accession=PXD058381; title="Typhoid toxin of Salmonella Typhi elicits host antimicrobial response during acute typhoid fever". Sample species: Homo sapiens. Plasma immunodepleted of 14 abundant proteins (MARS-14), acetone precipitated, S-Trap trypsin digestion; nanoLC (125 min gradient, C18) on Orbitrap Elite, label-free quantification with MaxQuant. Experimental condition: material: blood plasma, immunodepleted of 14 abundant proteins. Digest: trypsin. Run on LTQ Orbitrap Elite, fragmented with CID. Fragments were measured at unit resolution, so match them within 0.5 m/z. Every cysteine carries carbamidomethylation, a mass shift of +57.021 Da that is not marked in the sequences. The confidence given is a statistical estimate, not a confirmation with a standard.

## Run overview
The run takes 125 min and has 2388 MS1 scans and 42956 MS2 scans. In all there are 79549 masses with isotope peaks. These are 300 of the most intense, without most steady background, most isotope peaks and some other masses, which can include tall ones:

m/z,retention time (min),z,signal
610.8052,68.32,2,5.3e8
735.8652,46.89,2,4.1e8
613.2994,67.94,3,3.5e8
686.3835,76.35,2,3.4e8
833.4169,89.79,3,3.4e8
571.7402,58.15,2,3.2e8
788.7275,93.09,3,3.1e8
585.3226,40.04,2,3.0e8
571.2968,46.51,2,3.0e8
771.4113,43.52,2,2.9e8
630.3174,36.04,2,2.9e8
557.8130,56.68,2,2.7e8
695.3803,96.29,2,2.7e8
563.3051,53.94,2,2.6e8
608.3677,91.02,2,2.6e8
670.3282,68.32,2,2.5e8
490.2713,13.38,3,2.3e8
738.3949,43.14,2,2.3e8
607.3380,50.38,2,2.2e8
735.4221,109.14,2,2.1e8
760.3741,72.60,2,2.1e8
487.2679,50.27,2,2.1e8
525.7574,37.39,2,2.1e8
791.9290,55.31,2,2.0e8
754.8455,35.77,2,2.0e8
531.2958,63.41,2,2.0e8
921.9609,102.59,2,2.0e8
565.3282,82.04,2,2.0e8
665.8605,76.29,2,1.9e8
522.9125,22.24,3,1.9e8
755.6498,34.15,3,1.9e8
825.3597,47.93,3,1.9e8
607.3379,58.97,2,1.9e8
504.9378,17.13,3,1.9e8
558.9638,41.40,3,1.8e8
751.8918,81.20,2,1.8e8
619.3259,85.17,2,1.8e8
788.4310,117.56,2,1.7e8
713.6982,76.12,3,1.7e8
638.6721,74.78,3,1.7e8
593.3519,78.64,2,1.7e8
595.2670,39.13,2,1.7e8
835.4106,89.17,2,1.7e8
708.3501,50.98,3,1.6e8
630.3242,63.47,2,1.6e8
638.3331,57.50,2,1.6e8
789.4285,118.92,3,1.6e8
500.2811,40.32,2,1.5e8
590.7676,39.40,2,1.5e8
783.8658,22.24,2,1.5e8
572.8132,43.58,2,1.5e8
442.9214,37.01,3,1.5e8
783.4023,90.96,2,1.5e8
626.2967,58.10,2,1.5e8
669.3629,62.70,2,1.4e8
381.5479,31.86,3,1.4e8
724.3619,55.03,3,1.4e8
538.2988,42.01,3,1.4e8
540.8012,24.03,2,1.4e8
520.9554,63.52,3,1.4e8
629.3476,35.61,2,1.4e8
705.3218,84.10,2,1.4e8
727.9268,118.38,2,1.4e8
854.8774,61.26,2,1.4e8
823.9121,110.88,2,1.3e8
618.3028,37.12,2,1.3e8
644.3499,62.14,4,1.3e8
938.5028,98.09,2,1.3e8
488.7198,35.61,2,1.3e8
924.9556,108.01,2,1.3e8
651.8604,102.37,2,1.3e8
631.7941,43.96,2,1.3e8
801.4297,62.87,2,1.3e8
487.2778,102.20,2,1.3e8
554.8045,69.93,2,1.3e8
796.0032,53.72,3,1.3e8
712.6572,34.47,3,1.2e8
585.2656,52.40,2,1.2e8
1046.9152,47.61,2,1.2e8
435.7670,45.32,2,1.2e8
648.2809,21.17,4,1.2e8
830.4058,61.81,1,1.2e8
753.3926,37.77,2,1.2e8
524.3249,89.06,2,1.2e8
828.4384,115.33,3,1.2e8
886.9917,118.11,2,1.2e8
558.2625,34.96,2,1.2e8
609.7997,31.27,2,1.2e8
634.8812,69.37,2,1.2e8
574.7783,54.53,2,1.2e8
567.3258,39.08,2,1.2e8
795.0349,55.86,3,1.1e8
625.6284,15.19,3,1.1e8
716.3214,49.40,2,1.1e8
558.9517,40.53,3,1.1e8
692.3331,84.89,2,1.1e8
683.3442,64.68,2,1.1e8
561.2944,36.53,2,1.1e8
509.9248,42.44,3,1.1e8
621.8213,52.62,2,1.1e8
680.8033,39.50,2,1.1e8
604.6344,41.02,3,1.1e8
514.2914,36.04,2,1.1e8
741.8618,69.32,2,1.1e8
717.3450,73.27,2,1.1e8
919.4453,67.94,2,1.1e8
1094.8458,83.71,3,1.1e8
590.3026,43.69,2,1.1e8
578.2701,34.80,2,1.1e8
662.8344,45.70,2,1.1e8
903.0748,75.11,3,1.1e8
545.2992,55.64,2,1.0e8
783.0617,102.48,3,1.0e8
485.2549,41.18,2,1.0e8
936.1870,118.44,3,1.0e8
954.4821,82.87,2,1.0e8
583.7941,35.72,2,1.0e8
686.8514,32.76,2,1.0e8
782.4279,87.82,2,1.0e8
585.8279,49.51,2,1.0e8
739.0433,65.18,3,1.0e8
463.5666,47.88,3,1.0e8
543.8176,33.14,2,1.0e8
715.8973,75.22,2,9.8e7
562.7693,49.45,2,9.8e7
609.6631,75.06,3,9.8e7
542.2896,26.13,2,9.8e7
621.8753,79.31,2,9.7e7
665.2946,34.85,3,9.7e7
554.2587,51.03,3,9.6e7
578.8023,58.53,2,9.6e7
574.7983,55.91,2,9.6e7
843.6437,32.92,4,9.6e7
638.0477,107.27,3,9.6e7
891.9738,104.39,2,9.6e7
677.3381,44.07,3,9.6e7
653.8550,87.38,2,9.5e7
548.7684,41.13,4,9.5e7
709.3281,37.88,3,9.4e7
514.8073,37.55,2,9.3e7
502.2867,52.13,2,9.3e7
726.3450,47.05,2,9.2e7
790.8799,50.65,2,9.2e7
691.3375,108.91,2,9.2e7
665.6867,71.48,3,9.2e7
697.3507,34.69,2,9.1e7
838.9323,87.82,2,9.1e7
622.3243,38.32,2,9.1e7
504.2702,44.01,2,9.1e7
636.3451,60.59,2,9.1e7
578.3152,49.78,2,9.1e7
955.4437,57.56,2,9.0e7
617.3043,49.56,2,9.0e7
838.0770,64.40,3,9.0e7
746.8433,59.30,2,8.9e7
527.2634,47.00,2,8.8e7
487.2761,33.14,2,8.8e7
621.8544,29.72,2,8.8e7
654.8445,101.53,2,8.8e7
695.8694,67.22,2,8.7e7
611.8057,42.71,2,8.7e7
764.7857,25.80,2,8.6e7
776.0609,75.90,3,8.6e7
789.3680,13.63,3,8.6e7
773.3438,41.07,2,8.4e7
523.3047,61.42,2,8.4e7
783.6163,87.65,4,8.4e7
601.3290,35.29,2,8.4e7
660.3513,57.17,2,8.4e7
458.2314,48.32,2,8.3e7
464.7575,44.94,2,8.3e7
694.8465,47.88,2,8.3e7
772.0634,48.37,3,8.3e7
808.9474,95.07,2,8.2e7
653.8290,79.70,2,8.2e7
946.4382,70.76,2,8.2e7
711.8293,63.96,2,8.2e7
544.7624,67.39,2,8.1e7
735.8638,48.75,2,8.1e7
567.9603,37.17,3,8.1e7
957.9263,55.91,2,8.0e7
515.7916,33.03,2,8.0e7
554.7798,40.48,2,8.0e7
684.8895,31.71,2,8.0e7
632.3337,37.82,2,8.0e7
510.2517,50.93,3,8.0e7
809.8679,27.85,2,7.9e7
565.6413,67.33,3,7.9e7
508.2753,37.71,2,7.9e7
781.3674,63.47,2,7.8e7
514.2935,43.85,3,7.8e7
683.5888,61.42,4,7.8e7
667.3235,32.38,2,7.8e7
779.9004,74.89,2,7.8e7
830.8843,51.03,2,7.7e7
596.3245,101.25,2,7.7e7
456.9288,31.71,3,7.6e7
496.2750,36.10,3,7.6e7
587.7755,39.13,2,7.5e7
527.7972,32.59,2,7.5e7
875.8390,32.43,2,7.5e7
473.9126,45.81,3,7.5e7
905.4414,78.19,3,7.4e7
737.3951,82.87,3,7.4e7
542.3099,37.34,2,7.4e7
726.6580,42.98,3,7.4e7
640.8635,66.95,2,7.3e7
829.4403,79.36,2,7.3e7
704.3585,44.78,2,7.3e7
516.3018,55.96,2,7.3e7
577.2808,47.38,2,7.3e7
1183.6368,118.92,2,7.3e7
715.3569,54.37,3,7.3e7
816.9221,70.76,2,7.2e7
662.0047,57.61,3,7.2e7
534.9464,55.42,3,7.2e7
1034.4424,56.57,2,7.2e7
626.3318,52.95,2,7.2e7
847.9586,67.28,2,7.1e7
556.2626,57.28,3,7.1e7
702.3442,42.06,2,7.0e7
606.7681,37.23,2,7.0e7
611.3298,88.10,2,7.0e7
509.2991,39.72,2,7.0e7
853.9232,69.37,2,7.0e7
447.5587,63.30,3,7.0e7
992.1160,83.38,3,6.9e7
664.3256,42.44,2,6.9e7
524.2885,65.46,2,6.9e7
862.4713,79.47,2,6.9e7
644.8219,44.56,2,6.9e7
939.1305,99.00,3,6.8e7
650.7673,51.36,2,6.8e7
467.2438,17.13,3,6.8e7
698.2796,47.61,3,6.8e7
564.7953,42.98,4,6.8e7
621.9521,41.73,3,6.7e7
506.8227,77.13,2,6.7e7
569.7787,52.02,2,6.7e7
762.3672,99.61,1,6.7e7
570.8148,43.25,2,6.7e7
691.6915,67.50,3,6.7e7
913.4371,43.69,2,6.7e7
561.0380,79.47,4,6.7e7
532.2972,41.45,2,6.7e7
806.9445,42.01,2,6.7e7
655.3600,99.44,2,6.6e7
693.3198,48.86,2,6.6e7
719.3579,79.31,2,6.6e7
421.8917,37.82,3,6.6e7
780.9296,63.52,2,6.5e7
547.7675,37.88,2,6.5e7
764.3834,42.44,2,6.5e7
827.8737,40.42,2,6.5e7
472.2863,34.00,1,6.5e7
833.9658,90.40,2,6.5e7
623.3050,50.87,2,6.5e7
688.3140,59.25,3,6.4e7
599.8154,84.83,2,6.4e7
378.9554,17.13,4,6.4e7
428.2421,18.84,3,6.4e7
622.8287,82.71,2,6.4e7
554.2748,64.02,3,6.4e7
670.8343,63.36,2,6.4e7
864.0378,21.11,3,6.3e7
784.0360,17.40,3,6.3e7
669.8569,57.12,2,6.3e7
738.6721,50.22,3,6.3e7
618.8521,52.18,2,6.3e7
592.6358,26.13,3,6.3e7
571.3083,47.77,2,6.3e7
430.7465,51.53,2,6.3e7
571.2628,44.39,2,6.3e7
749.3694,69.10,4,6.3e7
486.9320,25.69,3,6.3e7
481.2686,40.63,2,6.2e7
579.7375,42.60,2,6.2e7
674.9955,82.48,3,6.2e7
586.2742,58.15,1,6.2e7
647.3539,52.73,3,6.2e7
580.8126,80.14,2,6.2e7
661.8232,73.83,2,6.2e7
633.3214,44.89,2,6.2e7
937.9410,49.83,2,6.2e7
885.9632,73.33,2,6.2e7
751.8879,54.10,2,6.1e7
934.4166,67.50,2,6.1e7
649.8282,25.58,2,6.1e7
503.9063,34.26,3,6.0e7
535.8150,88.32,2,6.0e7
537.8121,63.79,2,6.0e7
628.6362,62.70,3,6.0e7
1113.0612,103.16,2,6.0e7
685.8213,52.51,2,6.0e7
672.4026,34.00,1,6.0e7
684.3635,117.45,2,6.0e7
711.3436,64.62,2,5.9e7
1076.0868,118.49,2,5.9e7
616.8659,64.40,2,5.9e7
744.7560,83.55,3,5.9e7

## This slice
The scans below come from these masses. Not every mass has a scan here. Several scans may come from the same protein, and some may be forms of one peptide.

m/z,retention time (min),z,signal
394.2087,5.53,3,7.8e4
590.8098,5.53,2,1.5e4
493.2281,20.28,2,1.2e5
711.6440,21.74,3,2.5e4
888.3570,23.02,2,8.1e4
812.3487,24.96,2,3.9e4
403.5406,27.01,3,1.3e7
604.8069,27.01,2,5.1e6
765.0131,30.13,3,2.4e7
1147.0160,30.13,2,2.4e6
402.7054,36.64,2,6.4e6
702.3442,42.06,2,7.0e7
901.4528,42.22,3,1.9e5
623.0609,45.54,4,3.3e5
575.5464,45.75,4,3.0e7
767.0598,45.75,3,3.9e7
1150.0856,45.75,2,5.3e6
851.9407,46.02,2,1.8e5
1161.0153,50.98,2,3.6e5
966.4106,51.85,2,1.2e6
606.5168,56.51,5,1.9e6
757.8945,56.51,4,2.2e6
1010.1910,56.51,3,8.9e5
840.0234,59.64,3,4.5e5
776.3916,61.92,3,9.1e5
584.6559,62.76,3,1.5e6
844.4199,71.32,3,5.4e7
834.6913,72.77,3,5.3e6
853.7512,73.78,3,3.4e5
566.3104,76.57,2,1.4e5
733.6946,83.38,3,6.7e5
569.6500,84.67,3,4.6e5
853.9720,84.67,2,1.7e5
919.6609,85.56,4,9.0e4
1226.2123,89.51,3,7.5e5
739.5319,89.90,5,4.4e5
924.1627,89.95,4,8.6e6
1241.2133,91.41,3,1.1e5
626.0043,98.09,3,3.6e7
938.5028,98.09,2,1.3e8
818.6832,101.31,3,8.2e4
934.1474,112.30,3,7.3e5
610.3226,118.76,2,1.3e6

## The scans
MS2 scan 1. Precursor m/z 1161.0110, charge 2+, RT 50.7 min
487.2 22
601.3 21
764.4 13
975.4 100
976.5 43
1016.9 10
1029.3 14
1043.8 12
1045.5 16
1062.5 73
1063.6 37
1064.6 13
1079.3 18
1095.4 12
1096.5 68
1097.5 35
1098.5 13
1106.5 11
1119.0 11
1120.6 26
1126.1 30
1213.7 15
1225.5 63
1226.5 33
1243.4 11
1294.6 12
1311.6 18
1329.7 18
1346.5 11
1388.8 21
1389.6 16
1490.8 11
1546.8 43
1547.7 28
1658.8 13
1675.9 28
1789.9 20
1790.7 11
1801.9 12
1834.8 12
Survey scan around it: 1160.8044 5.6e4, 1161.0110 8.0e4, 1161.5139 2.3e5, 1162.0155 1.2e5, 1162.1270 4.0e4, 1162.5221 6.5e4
Peak assignments: y8+ 975.4, y9+ 1062.5, b9+ 1096.5, y10+ 1225.5, y13+ 1546.8, y8+ isotope 976.5, y9+ isotope 1063.6, b9+ isotope 1097.5, y10+ isotope 1226.5, y13+ isotope 1547.7, y14+ 1675.9, y4+ 487.2, y5+ 601.3, y11+ 1388.8, y15+ 1789.9, b11-NH3+ 1329.7, y11+ isotope 1389.6, y9-NH3+ 1045.5, y14-NH3+ 1658.8, y6+ 764.4, b15+ 1834.8, b11+ 1346.5, y15+ isotope 1790.7, y17++ 1016.9
Top candidate: [Formyl]-FNKNNEGTYYSPNYNPQSR 85%

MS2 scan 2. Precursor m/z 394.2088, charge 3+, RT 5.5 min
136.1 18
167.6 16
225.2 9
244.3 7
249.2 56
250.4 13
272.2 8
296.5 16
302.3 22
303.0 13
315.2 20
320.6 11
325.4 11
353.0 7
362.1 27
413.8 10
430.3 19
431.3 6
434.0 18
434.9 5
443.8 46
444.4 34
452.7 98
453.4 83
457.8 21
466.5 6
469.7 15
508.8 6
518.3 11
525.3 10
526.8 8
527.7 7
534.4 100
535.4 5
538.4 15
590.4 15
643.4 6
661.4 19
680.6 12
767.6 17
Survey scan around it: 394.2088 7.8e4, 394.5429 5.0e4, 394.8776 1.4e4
Peak assignments: y9++ 534.4, y8++ 452.7, a2+ 249.2, y8+++ 302.3, y3+ 315.2, y4+ 430.3, Y immonium 136.1, b7++ 434.0, y7+ 767.6, b8++ 469.7, y6+ 680.6, y5++ 272.2, y2+ 244.3, y4+ isotope 431.3, b9-H2O++ 508.8
Top candidate: IYHSHIDAPK 99%

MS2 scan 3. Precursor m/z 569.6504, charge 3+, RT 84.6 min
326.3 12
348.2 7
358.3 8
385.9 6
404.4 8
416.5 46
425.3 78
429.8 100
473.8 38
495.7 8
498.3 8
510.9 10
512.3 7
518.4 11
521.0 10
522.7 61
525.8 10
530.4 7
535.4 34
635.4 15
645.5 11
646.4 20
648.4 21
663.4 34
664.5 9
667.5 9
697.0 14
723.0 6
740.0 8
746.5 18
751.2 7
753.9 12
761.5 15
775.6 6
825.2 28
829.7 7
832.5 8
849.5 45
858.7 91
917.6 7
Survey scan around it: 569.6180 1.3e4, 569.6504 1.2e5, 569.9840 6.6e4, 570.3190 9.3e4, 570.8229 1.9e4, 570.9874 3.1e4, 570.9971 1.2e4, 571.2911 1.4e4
Peak assignments: y8++ 429.8, y8+ 858.7, b7++ 425.3, y9++ 522.7, b7-H2O++ 416.5, b7+ 849.5, b8++ 473.8, b6+ 663.4, y5+ 535.4, y6+ 648.4, b6-NH3+ 646.4, b11++ or a6+ 635.4, y7+ 761.5, y5-NH3+ 518.4, b6-H2O+ 645.5, b6+ isotope 664.5, b7-NH3+ 832.5, b9++ 530.4
Top candidate: QHQLGVWPLLPGSFK 90%

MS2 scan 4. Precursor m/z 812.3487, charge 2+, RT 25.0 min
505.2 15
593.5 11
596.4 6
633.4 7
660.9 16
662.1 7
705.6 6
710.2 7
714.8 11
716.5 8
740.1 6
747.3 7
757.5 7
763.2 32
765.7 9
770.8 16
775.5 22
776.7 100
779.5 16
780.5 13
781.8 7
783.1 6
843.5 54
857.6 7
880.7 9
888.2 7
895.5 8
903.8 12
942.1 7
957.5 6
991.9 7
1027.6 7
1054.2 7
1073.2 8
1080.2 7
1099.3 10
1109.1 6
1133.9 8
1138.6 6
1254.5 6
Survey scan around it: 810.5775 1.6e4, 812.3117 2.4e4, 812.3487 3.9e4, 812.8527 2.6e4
Peak assignments: y4+ 505.2, y7+ 895.5, y5+ 633.4, y9+ 1138.6
Top candidate: [Formyl]-VDKDNEDFQESNR 25%

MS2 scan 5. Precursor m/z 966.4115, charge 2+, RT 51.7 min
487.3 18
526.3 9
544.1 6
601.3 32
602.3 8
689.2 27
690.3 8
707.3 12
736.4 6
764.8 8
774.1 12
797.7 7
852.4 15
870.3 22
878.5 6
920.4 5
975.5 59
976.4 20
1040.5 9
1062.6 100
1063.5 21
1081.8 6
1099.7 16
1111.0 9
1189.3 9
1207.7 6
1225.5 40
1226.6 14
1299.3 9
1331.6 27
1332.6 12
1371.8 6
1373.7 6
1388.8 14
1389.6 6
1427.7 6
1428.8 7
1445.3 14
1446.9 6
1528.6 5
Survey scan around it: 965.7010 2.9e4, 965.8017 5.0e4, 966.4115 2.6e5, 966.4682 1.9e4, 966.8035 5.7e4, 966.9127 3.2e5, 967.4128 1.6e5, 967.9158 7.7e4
Against scan 1, this peptide measures about 389.20 Da lighter. Recurring here: scan 1's y4+, y5+, y8+, y9+, y10+ and y11+. Moved by the same mass: scan 1's b9+ to 707.3 (b6+ here), b15+ to 1445.3 (b12+ here).
Peak assignments: y9+ 1062.6, y8+ 975.5, y10+ 1225.5, y5+ 601.3, b6-H2O+ 689.2, b11+ 1331.6, b7+ 870.3, y9+ isotope 1063.5, y8+ isotope 976.4, y4+ 487.3, b7-H2O+ 852.4, y10+ isotope 1226.6, b12+ 1445.3, y11+ 1388.8, b11+ isotope 1332.6, y13++ 774.1, b6+ 707.3, b5-H2O+ 526.3, y13-H2O++ 764.8, y5+ isotope 602.3, b12-NH3+ 1428.8, b5+ 544.1, b12-H2O+ 1427.7, y12-H2O++ 736.4, y10-H2O+ 1207.7, y11+ isotope 1389.6, y7+ 878.5, y13-H2O+ 1528.6
Top candidate: [Formyl]-NNEGTYYSPNYNPQSR 85%

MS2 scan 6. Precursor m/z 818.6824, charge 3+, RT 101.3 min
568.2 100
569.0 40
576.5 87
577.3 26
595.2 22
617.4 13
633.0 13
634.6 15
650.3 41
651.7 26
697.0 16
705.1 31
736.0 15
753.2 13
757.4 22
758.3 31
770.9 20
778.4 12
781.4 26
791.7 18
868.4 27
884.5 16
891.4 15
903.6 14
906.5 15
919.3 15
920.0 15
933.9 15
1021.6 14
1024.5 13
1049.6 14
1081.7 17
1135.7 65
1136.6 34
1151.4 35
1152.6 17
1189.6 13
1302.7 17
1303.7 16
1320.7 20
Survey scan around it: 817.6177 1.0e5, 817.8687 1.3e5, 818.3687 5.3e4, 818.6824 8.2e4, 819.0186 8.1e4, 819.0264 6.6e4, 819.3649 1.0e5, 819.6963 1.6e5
Peak assignments: y10+ 1135.7, y5+ 650.3, y10+ isotope 1136.6, y7+ 868.4, y6+ 781.4, y13++ 697.0, y9-NH3+ 1021.6
Top candidate: M[Oxidation]YSVN[Ammonia-loss]GYTFGSLPGLSMCAEDR 30%; MYSVN[Ammonia-loss]GYTFGSLPGLSM[Oxidation]CAEDR 5%

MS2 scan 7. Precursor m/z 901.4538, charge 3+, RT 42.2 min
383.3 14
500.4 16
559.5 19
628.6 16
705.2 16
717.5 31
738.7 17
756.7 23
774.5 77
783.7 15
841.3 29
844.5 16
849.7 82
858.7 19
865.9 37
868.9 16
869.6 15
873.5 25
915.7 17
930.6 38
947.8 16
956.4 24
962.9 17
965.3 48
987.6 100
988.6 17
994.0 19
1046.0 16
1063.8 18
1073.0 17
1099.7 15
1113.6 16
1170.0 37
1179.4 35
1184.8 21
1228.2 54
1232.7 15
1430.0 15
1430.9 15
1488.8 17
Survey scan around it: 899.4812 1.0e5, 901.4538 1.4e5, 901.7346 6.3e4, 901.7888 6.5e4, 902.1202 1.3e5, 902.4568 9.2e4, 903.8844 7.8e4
Peak assignments: y12+ 987.6, b18-H2O++ 849.7, y9+ 774.5, b21++ 965.3, y11+ 930.6, b27++ 1179.4, y8+ 717.5, y10+ 873.5, b22++ 994.0, b18++ 858.7, b24-H2O++ 1063.8, b15+ 1488.8, y12+ isotope 988.6, b24++ 1073.0, b20++ 915.7
Top candidate: KSNEQATSLNTVGGTGGIGGVGGTGGVGNR 90%

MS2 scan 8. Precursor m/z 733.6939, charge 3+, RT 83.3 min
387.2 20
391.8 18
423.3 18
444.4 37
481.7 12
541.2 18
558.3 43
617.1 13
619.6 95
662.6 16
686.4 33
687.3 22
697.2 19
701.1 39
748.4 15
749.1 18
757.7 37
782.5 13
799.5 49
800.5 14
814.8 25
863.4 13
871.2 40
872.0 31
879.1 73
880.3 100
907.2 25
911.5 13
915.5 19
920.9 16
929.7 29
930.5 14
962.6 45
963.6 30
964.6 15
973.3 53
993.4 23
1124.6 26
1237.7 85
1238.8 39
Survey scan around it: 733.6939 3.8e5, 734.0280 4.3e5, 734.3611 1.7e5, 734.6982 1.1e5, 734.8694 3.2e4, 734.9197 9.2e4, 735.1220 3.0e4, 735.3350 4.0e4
Peak assignments: y15++ 880.3, b11++ 619.6, b11+ 1237.7, y17++ 973.3, y7+ 799.5, y8+ 962.6, y5+ 558.3, b12++ 701.1, b11+ isotope 1238.8, b13++ 757.7, y4+ 444.4, y6+ 686.4, y8+ isotope 963.6, y16++ 929.7, b10+ 1124.6, b16++ 907.2, y3+ 387.2, b4-H2O+ 423.3, b13-H2O++ 748.4, y7+ isotope 800.5, y7-NH3+ 782.5, y8++ 481.7
Top candidate: [Formyl]-LISVDTEHSNIYLQNGPDR 75%; LIS[Formyl]VDTEHSNIYLQNGPDR 5%

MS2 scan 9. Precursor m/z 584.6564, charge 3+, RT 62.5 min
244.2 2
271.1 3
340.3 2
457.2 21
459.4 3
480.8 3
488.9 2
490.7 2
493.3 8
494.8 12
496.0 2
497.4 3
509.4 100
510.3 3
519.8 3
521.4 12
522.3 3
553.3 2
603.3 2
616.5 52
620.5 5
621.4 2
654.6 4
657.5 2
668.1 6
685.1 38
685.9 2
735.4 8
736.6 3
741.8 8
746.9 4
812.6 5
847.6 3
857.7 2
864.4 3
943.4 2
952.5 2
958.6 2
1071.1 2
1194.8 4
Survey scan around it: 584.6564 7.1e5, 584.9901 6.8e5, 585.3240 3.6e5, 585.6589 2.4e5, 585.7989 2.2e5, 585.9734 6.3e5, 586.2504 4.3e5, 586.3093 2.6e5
Peak assignments: y9++ 509.4, y11++ 616.5, y12++ 685.1, y12+++ 457.2, b4+ 521.4, y13+++ 494.8, b6+ 735.4, b4+ isotope 522.3, y8++ 480.8, b2+ 271.1
Top candidate: [Formyl]-LELHVDGPPPRPQLR 85%

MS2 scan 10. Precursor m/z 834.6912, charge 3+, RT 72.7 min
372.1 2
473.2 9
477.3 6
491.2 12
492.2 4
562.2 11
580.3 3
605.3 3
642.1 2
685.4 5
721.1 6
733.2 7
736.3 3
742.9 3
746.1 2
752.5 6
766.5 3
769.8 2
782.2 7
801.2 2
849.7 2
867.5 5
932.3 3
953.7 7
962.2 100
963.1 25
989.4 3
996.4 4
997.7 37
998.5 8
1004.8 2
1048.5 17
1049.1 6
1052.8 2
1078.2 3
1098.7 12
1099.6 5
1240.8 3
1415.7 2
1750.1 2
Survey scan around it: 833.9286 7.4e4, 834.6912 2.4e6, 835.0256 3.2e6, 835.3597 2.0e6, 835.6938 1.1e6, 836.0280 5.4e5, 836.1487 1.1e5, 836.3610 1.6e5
Peak assignments: y16++ 962.2, y17++ 997.7, b4-H2O+ 491.2, y19++ 1098.7, b5-H2O+ 562.2, y6+ 752.5, y4+ 477.3, y7+ 867.5, b4-H2O+ isotope 492.2, y8+ 996.4, b18++ 1078.2, y5+ 605.3, b5+ 580.3, y10+ 1240.8
Top candidate: [Formyl]-MFTTAPDQVDKEDEDFQESNK 80%

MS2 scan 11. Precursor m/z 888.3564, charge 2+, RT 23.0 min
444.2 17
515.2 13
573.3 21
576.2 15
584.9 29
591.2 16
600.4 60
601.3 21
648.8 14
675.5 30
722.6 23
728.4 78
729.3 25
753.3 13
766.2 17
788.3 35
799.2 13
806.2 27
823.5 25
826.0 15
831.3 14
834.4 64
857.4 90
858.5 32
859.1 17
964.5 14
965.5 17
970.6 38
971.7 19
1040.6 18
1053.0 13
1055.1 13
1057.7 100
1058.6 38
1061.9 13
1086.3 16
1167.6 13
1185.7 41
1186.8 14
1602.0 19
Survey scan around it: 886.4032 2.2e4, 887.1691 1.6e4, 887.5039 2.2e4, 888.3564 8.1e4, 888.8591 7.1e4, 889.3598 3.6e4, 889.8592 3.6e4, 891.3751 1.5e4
Peak assignments: y8+ 1057.7, y6+ 857.4, y5+ 728.4, y4+ 600.4, y9+ 1185.7, y7+ 970.6, y8+ isotope 1058.6, b7-H2O+ 788.3, y6+ isotope 858.5, b7+ 806.2, y5+ isotope 729.3, y11++ 722.6, b5-H2O+ 573.3, y4+ isotope 601.3, y7+ isotope 971.7, y8-NH3+ 1040.6, b4-H2O+ 444.2, b5+ 591.2, y9+ isotope 1186.8, y9-H2O+ 1167.6
Top candidate: [Formyl]-CSGEEQSLEQCQHR 60%; CS[Formyl]GEEQSLEQCQHR 25%

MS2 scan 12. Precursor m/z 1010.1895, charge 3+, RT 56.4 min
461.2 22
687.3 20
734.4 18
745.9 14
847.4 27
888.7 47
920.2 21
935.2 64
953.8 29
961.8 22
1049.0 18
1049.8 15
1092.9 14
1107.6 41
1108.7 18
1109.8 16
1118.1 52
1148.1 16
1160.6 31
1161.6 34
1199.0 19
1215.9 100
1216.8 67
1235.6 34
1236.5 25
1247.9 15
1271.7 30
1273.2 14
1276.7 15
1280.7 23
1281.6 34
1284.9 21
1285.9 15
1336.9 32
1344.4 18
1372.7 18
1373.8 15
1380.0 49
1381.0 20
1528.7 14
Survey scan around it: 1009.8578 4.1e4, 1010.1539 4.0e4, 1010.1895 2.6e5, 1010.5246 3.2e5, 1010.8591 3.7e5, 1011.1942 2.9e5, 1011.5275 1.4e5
Peak assignments: y22++ 1215.9, y17++ 935.2, y25++ 1380.0, b17-H2O++ 888.7, y10+ 1107.6, y11+ 1235.6, b11+ 1160.6, y8+ 847.4, y11+ isotope 1236.5, y4+ 461.2, b18++ 961.8, b24++ 1284.9, y25+++ 920.2, b22++ 1199.0, y24++ 1344.4, y12+ 1372.7, y19++ 1049.0, y7+ 734.4, y10+ isotope 1108.7, b21++ 1148.1, y12+ isotope 1373.8, b15+ 1528.7
Top candidate: NGVAQEPVHLDSPAIKHQFLLTGDTQGR 99%

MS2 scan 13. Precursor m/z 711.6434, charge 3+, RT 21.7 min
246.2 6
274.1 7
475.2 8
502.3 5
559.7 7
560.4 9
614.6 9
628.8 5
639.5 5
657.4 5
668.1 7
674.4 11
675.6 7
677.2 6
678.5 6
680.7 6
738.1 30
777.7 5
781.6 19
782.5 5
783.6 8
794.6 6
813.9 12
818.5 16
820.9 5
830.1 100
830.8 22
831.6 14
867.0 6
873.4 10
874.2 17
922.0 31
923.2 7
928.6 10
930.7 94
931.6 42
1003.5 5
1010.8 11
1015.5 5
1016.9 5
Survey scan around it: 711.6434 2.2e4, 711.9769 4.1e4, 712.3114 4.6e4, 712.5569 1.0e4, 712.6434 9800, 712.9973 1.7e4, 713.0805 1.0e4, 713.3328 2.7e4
Peak assignments: y15++ 830.1, y17++ 930.7, y13++ 738.1, y14++ 781.6, y7+ 818.5, y18+++ 674.4, y18++ 1010.8, y16++ 873.4, b4+ 475.2, b2+ 274.1, y10++ 559.7, y9+ 1003.5, y9++ 502.3, y15-H2O++ 820.9, b9+ 1015.5
Top candidate: LCNSPSPQMN[Deamidated]GKPCEGEAR 90%

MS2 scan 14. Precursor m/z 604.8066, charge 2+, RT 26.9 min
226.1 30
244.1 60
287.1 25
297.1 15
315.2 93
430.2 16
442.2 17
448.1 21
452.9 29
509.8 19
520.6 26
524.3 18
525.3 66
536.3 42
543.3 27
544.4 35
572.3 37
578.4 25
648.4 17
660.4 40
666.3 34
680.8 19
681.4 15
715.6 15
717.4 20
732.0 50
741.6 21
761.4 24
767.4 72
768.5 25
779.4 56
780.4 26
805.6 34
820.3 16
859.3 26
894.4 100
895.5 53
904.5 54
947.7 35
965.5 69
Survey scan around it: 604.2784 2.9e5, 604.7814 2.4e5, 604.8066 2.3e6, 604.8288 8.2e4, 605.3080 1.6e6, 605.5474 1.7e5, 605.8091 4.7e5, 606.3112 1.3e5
Relative to scan 2, the neutral mass is about 27.99 Da heavier. The peaks in common include scan 2's y2+, y3+, y4+, y7+ and y8++.
Peak assignments: b7+ 894.4, y3+ 315.2, y7+ 767.4, b8+ 965.5, y2+ 244.1, b6+ 779.4, y8+ 904.5, b7+ isotope 895.5, b5+ 666.3, y2-H2O+ 226.1, y8++ 452.9, y5+ 543.3, b6+ isotope 780.4, y7+ isotope 768.5, b2-H2O+ 287.1, b6-H2O+ 761.4, b3+ 442.2, y4+ 430.2, y3-H2O+ 297.1
Top candidate: [Formyl]-IYHSHIDAPK 85%

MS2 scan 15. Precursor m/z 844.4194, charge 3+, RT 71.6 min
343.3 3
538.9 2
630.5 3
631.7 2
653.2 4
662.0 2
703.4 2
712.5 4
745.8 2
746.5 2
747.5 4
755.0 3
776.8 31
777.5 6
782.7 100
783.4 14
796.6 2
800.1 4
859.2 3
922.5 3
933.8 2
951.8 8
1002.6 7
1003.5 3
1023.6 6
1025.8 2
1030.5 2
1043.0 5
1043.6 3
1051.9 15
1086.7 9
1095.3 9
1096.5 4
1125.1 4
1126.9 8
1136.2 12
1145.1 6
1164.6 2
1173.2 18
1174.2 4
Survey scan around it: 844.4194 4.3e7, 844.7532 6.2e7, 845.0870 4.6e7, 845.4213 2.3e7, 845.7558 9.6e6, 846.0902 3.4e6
Peak assignments: y21+++ 782.7, y21-H2O+++ 776.8, y21++ 1173.2, b20++ 1095.3, b18++ 951.8, y8+ 1023.6, y13++ 800.1, y7+ 922.5, y3+ 343.3, y5+ 630.5, b15++ 755.0, b11+ 1030.5
Top candidate: SVPPSASHVAPTETFTYEWTVPK 90%

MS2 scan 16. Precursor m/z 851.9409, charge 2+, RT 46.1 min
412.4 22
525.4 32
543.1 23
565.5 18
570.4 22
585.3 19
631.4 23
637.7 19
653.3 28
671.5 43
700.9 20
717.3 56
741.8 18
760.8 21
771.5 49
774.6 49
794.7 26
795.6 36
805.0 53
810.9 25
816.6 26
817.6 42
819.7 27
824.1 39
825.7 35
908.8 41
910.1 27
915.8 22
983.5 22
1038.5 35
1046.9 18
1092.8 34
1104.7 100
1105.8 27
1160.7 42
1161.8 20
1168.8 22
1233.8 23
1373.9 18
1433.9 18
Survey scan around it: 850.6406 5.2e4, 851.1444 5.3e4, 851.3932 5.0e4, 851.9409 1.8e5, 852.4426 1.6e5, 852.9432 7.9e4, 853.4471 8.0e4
Peak assignments: y10+ 1104.7, y13++ 717.3, y7+ 771.5, b11+ 1160.7, y8+ 908.8, b8+ 795.6, y10+ isotope 1105.8, y11+ 1233.8, b11+ isotope 1161.8
Top candidate: NGVAQEPVHLDS[Formyl]PAIK 35%

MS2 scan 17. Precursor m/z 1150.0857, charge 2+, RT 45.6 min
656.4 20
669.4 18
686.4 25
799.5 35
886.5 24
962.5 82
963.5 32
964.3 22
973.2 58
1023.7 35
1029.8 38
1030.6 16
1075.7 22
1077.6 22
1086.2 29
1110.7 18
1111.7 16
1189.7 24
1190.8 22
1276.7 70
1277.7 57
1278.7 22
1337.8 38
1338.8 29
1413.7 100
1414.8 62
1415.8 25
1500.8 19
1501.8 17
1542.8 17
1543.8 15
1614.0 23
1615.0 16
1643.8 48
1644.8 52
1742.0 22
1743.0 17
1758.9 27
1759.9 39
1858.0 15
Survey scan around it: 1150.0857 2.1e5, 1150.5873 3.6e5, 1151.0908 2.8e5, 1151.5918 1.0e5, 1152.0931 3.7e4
Peak assignments: y12+ 1413.7, y8+ 962.5, y11+ 1276.7, y12+ isotope 1414.8, y17++ 973.2, y11+ isotope 1277.7, y14+ isotope 1644.8, y14+ 1643.8, y18++ 1029.8, b12+ 1337.8, y7+ 799.5, b9+ 1023.7, y8+ isotope 963.5, b12+ isotope 1338.8, y19++ 1086.2, y15+ 1758.9, y6+ 686.4, y10+ 1189.7, b8+ 886.5, b14+ 1614.0, b15+ 1742.0, y10+ isotope 1190.8, y9+ 1075.7, b6+ 656.4, b13+ 1500.8, b10+ 1110.7, y6-NH3+ 669.4, b15+ isotope 1743.0, b13+ isotope 1501.8, y13+ 1542.8, b14+ isotope 1615.0, b10+ isotope 1111.7, y13+ isotope 1543.8, y16+ 1858.0
Top candidate: KLISVDTEHSNIYLQNGPDR 99%

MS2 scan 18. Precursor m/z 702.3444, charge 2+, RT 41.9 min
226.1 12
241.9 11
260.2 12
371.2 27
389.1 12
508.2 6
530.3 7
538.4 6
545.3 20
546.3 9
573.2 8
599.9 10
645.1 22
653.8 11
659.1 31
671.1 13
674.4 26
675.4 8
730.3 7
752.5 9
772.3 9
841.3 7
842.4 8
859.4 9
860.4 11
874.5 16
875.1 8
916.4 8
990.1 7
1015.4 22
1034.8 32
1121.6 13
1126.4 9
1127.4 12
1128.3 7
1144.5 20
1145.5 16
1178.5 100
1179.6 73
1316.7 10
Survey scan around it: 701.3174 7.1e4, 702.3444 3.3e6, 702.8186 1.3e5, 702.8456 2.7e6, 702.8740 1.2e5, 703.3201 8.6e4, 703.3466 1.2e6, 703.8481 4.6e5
Peak assignments: none made
Top candidate: unassigned

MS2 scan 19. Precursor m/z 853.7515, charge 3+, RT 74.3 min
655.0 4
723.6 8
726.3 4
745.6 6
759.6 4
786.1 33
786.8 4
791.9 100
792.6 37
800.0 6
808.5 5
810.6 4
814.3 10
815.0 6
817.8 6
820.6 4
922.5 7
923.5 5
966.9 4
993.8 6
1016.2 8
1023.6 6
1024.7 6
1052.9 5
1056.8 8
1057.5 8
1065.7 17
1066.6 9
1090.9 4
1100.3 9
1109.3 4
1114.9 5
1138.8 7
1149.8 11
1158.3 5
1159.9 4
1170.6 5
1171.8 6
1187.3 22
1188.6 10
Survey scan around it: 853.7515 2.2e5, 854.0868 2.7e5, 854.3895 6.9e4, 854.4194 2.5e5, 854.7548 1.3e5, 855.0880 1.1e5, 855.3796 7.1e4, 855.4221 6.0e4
Peak assignments: y21+++ 791.9, y21++ 1187.3, b21-H2O++ 1149.8, b20-H2O++ 1100.3, y7+ 922.5, y8+ 1023.6, y13++ 800.0, y9+ 1170.6, y7+ isotope 923.5
Top candidate: SVPPS[Formyl]ASHVAPTETFTYEWTVPK 10%; SVPPSAS[Formyl]HVAPTETFTYEWTVPK 10%; [Formyl]-SVPPSASHVAPTETFTYEWTVPK 5%

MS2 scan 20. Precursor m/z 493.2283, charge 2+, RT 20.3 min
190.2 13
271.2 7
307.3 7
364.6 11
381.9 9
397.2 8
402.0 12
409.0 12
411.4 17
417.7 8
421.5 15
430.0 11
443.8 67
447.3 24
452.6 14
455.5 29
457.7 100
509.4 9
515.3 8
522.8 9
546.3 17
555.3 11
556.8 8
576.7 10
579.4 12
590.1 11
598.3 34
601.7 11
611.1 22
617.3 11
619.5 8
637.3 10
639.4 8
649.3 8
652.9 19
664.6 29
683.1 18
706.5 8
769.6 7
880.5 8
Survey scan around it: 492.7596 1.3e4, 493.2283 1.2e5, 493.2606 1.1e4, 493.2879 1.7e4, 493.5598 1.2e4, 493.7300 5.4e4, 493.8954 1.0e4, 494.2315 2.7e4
Peak assignments: none made
Top candidate: unassigned

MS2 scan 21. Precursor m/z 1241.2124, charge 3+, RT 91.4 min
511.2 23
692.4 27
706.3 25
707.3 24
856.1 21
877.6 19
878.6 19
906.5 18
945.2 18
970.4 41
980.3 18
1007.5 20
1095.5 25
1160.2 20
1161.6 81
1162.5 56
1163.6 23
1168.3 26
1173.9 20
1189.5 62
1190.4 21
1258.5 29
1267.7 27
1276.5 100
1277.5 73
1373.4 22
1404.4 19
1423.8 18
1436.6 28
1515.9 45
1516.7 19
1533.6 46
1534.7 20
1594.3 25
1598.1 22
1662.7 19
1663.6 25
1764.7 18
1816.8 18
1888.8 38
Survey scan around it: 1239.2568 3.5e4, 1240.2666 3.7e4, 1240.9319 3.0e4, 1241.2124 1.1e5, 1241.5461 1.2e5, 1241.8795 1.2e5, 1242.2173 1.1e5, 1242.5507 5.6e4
Peak assignments: y12+ 1276.5, y11+ 1161.6, y12+ isotope 1277.5, y11+ isotope 1162.5, y14+ 1533.6, y27++ 1515.9, y12-H2O+ 1258.5, b6+ 692.4, y6+ 706.3, b19++ 1095.5, b29++ 1594.3, b5-H2O+ 511.2, y14+ isotope 1534.7, y9+ 1007.5, y13+ 1404.4, y8+ 878.6, y15+ 1662.7, b17++ 980.3, y32-H2O++ or y17-H2O+ 1816.8
Top candidate: ADDKVYPGEQYTYMLLATEEQS[Formyl]PGEGDGNCVTR 35%

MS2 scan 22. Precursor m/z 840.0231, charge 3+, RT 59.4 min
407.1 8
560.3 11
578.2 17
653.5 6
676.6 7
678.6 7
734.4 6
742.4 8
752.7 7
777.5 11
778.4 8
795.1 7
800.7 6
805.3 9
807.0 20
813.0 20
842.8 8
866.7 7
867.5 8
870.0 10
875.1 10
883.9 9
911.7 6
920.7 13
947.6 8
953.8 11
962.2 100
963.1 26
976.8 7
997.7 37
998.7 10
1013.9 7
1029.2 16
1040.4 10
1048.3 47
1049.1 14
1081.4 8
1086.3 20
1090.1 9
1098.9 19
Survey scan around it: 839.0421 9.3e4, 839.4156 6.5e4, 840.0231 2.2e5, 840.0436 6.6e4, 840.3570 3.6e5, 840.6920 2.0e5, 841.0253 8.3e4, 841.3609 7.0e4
Peak assignments: y16++ 962.2, y18++ 1048.3, y17++ 997.7, b18++ 1086.3, y19++ 1098.9, b5-H2O+ 578.2, b15-H2O++ 875.1, b15++ 883.9, y12++ 742.4, y7+ 867.5, y6-H2O+ 734.4
Top candidate: [Formyl]-M[Oxidation]FTTAPDQVDKEDEDFQESNK 35%

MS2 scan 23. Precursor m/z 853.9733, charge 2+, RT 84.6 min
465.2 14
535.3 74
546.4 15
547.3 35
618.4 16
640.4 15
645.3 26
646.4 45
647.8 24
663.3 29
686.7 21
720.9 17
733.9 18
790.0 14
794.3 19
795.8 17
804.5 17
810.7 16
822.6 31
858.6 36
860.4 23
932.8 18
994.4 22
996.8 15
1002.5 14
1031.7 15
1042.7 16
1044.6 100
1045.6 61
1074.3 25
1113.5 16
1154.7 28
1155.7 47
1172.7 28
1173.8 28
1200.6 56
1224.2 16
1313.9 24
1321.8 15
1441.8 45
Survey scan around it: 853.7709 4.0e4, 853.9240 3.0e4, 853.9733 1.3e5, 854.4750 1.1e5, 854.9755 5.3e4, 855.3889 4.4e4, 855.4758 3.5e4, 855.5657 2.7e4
Same neutral mass as scan 3, in a different charge state and at about the same time. Recurring here: that scan's b6+, y5+ and y8+.
Peak assignments: y9+ 1044.6, y5+ 535.3, y9+ isotope 1045.6, y11+ 1200.6, b10-NH3+ 1155.7, b6-NH3+ 646.4, y13+ 1441.8, y8+ 858.6, b5-NH3+ 547.3, b6+ 663.3, b10+ 1172.7, b10-H2O+ 1154.7, b6-H2O+ 645.3, y12+ 1313.9, b9-NH3+ 1042.7, b5-H2O+ 546.4, y14++ 790.0
Top candidate: QHQLGVWPLLPGSFK 99%

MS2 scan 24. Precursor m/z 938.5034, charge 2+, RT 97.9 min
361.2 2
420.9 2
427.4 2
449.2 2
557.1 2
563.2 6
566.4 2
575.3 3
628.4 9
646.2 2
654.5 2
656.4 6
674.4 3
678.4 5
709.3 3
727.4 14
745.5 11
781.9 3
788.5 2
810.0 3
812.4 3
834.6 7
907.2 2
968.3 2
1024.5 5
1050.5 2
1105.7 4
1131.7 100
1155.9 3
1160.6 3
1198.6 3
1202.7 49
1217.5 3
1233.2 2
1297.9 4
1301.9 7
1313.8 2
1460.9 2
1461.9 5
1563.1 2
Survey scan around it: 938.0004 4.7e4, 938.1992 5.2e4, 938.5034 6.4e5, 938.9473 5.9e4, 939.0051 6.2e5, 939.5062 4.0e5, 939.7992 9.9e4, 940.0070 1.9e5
Peak assignments: y10+ 1131.7, y11+ 1202.7, b7-H2O+ 727.4, b7+ 745.5, y12+ 1301.9, y7+ 834.6, b6-H2O+ 656.4, y13+ 1461.9, y5+ 678.4, b10-H2O+ 1024.5, b6+ 674.4, y14++ 781.9, b5+ 575.3, b12+ 1198.6, b13+ 1313.8, b14+ 1460.9
Top candidate: VTLTCVAPLSGVDFQLR 99%

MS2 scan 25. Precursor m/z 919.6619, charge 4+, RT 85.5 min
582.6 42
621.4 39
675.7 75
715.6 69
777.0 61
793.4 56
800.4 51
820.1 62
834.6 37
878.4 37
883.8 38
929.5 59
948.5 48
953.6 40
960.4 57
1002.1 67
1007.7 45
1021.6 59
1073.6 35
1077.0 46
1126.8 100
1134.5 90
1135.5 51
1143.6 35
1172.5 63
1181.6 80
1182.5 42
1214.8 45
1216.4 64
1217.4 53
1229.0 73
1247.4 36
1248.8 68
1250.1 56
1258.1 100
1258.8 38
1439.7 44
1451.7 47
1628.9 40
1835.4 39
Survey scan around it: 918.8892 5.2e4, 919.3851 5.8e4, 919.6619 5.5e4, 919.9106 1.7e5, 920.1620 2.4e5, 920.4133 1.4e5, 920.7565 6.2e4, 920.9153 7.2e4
Peak assignments: none made
Top candidate: unidentified

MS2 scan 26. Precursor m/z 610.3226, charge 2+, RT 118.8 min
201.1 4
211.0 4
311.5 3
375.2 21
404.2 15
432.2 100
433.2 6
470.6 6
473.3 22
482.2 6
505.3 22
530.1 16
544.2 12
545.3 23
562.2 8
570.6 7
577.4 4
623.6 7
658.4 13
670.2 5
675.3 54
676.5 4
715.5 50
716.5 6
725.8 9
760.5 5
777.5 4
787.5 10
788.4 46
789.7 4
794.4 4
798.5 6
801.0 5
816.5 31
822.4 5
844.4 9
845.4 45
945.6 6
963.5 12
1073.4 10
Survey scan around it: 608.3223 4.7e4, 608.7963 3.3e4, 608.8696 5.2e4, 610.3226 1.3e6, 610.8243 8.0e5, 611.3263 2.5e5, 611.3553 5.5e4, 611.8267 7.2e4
Peak assignments: y4+ 432.2, b6+ 675.3, y7+ 715.5, b7+ 788.4, b8+ 845.4, y8+ 816.5, y5+ 545.3, b4+ 505.3, y9-H2O++ 473.3, y3+ 375.2, b3+ 404.2, y6+ 658.4, y9+ 963.5, b5-H2O+ 544.2, b10+ 1073.4, b5+ 562.2, y4+ isotope 433.2, y9-H2O+ 945.6, y9++ 482.2, y7+ isotope 716.5, y8-H2O+ 798.5, b6+ isotope 676.5
Top candidate: [Formyl]-DIFTGLIGPMK 90%

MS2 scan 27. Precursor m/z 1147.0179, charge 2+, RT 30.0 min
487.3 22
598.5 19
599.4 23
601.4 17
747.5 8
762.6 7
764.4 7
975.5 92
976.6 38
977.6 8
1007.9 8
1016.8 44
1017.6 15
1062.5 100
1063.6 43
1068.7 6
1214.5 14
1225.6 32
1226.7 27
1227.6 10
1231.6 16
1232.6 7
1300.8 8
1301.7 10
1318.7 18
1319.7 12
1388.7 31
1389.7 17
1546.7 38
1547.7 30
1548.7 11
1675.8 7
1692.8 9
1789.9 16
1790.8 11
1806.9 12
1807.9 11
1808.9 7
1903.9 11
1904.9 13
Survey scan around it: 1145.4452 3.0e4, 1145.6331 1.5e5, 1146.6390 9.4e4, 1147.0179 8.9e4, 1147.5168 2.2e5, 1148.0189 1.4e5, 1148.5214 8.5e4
Compared with scan 1, this peptide measures about 27.99 Da lighter. Shared peaks include that scan's y6+, y8+, y9+, y10+, y11+, y13+ and y15+. Shifted by that mass: scan 1's b11+ to 1318.7, b15+ to 1806.9.
Peak assignments: y9+ 1062.5, y8+ 975.5, y17++ or b17++ 1016.8, y9+ isotope 1063.6, y8+ isotope 976.6, y13+ 1546.7, y10+ 1225.6, y11+ 1388.7, y13+ isotope 1547.7, y10+ isotope 1226.7, y4+ or b4-NH3+ 487.3, b11+ 1318.7, y11+ isotope 1389.7, y5+ or b5-NH3+ 601.4, y15+ 1789.9, b10+ 1231.6, b10-NH3+ 1214.5, b11+ isotope 1319.7, b15+ 1806.9, b15+ isotope 1807.9, y15+ isotope 1790.8, y16+ or b16+ 1903.9, b11-NH3+ 1301.7, b14+ 1692.8, b6+ 747.5, b11-H2O+ 1300.8, b10+ isotope 1232.6, y6+ 764.4
Top candidate: FNKNNEGTYYSPNYNPQSR 99%

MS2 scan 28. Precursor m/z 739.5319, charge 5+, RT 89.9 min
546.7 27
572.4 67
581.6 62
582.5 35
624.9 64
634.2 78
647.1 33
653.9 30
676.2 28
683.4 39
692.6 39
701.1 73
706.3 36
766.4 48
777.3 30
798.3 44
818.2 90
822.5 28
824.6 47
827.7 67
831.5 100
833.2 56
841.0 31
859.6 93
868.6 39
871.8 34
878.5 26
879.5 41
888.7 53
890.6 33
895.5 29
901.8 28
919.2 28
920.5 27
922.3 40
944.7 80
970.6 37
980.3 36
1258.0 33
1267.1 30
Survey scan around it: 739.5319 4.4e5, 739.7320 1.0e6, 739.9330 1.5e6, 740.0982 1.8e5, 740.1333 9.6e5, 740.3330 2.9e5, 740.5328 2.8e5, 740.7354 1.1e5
Peak assignments: b14++ 831.5, b16++ 944.7, y16++ 868.6, b17++ 980.3, y6+ 706.3, b22++ 1267.1, b14-H2O++ 822.5, y8+ 878.5
Top candidate: ADDKVYPGEQYTYMLLATEEQSPGEGDGNCVTR 90%

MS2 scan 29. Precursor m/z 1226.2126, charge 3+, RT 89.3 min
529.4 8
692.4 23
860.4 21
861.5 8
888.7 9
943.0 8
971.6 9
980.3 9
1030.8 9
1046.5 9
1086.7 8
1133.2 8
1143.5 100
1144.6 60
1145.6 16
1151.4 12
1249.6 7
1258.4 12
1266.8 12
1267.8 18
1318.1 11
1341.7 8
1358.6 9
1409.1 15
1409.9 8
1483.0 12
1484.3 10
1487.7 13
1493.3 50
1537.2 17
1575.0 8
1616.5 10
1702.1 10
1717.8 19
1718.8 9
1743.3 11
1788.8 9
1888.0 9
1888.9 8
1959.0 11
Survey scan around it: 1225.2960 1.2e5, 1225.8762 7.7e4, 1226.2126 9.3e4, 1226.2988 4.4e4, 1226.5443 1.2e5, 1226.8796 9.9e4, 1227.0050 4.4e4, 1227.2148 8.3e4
Peak assignments: y27++ 1493.3, b6+ 692.4, b25++ 1409.1, b22-H2O++ 1258.4, b17+ 1959.0, b17++ 980.3, b16+ 1888.0, b18++ 1030.8, b16+ isotope 1888.9, b5+ 529.4, y28++ 1575.0, y13-H2O+ 1341.7, y18-H2O++ 943.0, b11-NH3+ 1249.6
Top candidate: ADDKVYPGEQYTYMLLATEEQSPGEGDGN[Ammonia-loss]CVTR 30%

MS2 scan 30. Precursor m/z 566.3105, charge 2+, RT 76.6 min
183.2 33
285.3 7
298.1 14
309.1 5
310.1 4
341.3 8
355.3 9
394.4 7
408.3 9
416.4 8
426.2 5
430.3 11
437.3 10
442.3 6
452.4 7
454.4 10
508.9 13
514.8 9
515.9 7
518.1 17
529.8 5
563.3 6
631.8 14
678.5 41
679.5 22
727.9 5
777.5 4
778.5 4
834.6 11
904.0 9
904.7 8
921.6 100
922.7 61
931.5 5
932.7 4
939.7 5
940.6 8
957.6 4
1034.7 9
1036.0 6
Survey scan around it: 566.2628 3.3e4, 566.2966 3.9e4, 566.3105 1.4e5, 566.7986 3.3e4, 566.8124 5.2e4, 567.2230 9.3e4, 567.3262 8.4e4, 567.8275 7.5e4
Against scan 24, the neutral mass is about 744.39 Da lighter. The peaks in common include scan 24's y5+ and y7+. Moved by the same mass: scan 24's b12+ to 454.4 (b5+ here).
Peak assignments: y8+ 921.6, y8+ isotope 922.7, y5+ 678.5, a2+ 183.2, y5+ isotope 679.5, y9++ 518.1, y9-H2O++ 508.9, y7+ 834.6, b5-NH3+ 437.3, b5+ 454.4, y9+ 1034.7, b4+ 355.3, b9-NH3+ 940.6, y3+ 416.4, y8-NH3+ 904.7, y8-H2O++ 452.4, y4+ 563.3, b9-H2O+ 939.7, y6+ 777.5, b9+ 957.6
Top candidate: PLSGVDFQLR 99%

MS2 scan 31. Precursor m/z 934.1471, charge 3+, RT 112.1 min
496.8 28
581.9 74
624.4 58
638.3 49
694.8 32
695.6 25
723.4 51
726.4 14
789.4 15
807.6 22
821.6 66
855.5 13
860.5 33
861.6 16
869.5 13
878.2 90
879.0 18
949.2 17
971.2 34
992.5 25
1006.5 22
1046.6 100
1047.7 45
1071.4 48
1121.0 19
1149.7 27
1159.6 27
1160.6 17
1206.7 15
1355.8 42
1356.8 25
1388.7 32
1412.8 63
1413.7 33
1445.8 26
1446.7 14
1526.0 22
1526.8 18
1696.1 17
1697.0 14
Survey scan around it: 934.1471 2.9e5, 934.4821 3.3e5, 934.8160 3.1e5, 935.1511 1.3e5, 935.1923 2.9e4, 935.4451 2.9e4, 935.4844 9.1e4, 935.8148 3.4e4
Peak assignments: y9+ 1046.6, b16++ 878.2, b10++ 581.9, b15++ 821.6, y13+ 1412.8, b13++ 723.4, b11++ 638.3, b19++ 1071.4, y9+ isotope 1047.7, y12+ 1355.8, b17++ 971.2, y13+ isotope 1413.7, y8+ 860.5, b12++ 694.8, b12+ 1388.7, b8++ 496.8, y10+ 1159.6, b13+ 1445.8, b8+ 992.5, y12+ isotope 1356.8, b18++ 1006.5, y14+ 1526.0, b20++ 1121.0, y14+ isotope 1526.8, y10+ isotope 1160.6, y16+ 1696.1, y8+ isotope 861.6, b22++ or y22-H2O++ 1206.7, y7+ 789.4, y16+ isotope 1697.0, b6+ 726.4, b13+ isotope 1446.7, b7+ 855.5
Top candidate: [Formyl]-ERGPEEEHLGILGPVIWAEVGDTIR 70%

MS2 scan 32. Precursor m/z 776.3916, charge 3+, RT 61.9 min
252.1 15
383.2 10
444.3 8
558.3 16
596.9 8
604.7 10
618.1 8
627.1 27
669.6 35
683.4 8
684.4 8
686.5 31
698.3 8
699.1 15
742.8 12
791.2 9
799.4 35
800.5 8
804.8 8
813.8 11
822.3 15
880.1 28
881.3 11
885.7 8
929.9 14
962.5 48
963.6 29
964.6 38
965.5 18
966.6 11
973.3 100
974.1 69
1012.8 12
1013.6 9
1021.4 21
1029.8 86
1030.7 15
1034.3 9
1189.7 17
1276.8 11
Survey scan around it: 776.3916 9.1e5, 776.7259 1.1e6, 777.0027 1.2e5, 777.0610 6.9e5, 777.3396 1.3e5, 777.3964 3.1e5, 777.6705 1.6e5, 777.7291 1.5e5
Relative to scan 17, the neutral mass is about 28.00 Da heavier. Shared peaks include that scan's y6+, y7+, y8+, y10+, y11+, y17++ and y18++. Moved by the same mass: scan 17's b6+ to 684.4.
Peak assignments: y17++ 973.3, y18++ 1029.8, y8+ 962.5, y7+ 799.4, y6+ 686.5, y8+ isotope 963.6, y15++ 880.1, b11++ 627.1, y10+ 1189.7, y5+ 558.3, b2-H2O+ 252.1, y16++ 929.9, y11+ 1276.8, b3+ 383.2, y4+ 444.3, y7+ isotope 800.5, b15++ 885.7, b6+ 684.4, b11-H2O++ 618.1, b12++ 683.4, y12-H2O++ 698.3
Top candidate: [Formyl]-KLISVDTEHSNIYLQNGPDR 85%

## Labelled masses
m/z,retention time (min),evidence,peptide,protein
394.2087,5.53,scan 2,IYHSHIDAPK,CP
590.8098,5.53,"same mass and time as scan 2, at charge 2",IYHSHIDAPK,CP
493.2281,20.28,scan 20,unassigned,-
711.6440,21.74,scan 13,LCNSPSPQMN[Deamidated]GKPCEGEAR,THBS1
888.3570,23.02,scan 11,[Formyl]-CSGEEQSLEQCQHR (uncertain),"CD5L, if the peptide is right"
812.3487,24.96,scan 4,[Formyl]-VDKDNEDFQESNR (only a guess),"CP, if the peptide is right"
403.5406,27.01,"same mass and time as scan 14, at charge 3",[Formyl]-IYHSHIDAPK,CP
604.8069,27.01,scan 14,[Formyl]-IYHSHIDAPK,CP
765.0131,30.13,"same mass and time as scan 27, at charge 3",FNKNNEGTYYSPNYNPQSR,CP
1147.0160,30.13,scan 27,FNKNNEGTYYSPNYNPQSR,CP
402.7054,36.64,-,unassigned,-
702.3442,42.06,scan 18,unassigned,-
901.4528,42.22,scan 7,KSNEQATSLNTVGGTGGIGGVGGTGGVGNR,MMRN1
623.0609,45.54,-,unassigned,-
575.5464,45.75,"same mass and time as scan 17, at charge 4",KLISVDTEHSNIYLQNGPDR,CP
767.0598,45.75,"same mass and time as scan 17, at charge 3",KLISVDTEHSNIYLQNGPDR,CP
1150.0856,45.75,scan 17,KLISVDTEHSNIYLQNGPDR,CP
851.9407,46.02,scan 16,NGVAQEPVHLDS[Formyl]PAIK (only a guess),"A1BG, if the peptide is right"
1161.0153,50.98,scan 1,[Formyl]-FNKNNEGTYYSPNYNPQSR,CP
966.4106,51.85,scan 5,[Formyl]-NNEGTYYSPNYNPQSR,CP
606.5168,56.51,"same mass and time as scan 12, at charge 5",NGVAQEPVHLDSPAIKHQFLLTGDTQGR,A1BG
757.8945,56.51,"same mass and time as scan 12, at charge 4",NGVAQEPVHLDSPAIKHQFLLTGDTQGR,A1BG
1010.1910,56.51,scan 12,NGVAQEPVHLDSPAIKHQFLLTGDTQGR,A1BG
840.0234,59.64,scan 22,[Formyl]-M[Oxidation]FTTAPDQVDKEDEDFQESNK (only a guess),"CP, if the peptide is right"
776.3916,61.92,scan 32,[Formyl]-KLISVDTEHSNIYLQNGPDR,CP
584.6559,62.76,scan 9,[Formyl]-LELHVDGPPPRPQLR,A1BG
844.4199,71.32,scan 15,SVPPSASHVAPTETFTYEWTVPK,CP
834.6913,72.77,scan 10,[Formyl]-MFTTAPDQVDKEDEDFQESNK (uncertain),"CP, if the peptide is right"
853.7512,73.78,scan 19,SVPPS[Formyl]ASHVAPTETFTYEWTVPK (only a guess),"CP, if the peptide is right"
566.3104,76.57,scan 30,PLSGVDFQLR,A1BG
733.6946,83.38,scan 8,[Formyl]-LISVDTEHSNIYLQNGPDR (uncertain),"CP, if the peptide is right"
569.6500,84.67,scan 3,QHQLGVWPLLPGSFK,F5
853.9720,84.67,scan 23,QHQLGVWPLLPGSFK,F5
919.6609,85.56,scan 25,unassigned,-
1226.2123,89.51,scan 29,ADDKVYPGEQYTYMLLATEEQSPGEGDGN[Ammonia-loss]CVTR (only a guess),"CP, if the peptide is right"
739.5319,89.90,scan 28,ADDKVYPGEQYTYMLLATEEQSPGEGDGNCVTR,CP
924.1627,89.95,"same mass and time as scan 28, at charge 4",ADDKVYPGEQYTYMLLATEEQSPGEGDGNCVTR,CP
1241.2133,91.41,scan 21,ADDKVYPGEQYTYMLLATEEQS[Formyl]PGEGDGNCVTR (only a guess),"CP, if the peptide is right"
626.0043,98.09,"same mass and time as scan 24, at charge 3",VTLTCVAPLSGVDFQLR,A1BG
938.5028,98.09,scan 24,VTLTCVAPLSGVDFQLR,A1BG
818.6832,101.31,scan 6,M[Oxidation]YSVN[Ammonia-loss]GYTFGSLPGLSMCAEDR (only a guess),"CP, if the peptide is right"
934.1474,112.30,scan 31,[Formyl]-ERGPEEEHLGILGPVIWAEVGDTIR (uncertain),"CP, if the peptide is right"
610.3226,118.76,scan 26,[Formyl]-DIFTGLIGPMK,CP

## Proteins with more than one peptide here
- Scans 1, 2, 5, 14, 15, 17, 26, 27, 28 and 32: 7 peptides of Ceruloplasmin (CP, P00450). These scans cover residues 43-62, 145-187, 482-523 and 548-558 of its 1065 residues. Scans 4, 6, 8, 10, 19, 21, 22, 29 and 31 may belong here too.
- Scans 9, 12, 24 and 30: 4 peptides of Alpha-1B-glycoprotein (A1BG, P04217). These scans cover residues 63-90, 228-244 and 392-406 of its 495 residues. Scan 16 may belong here too.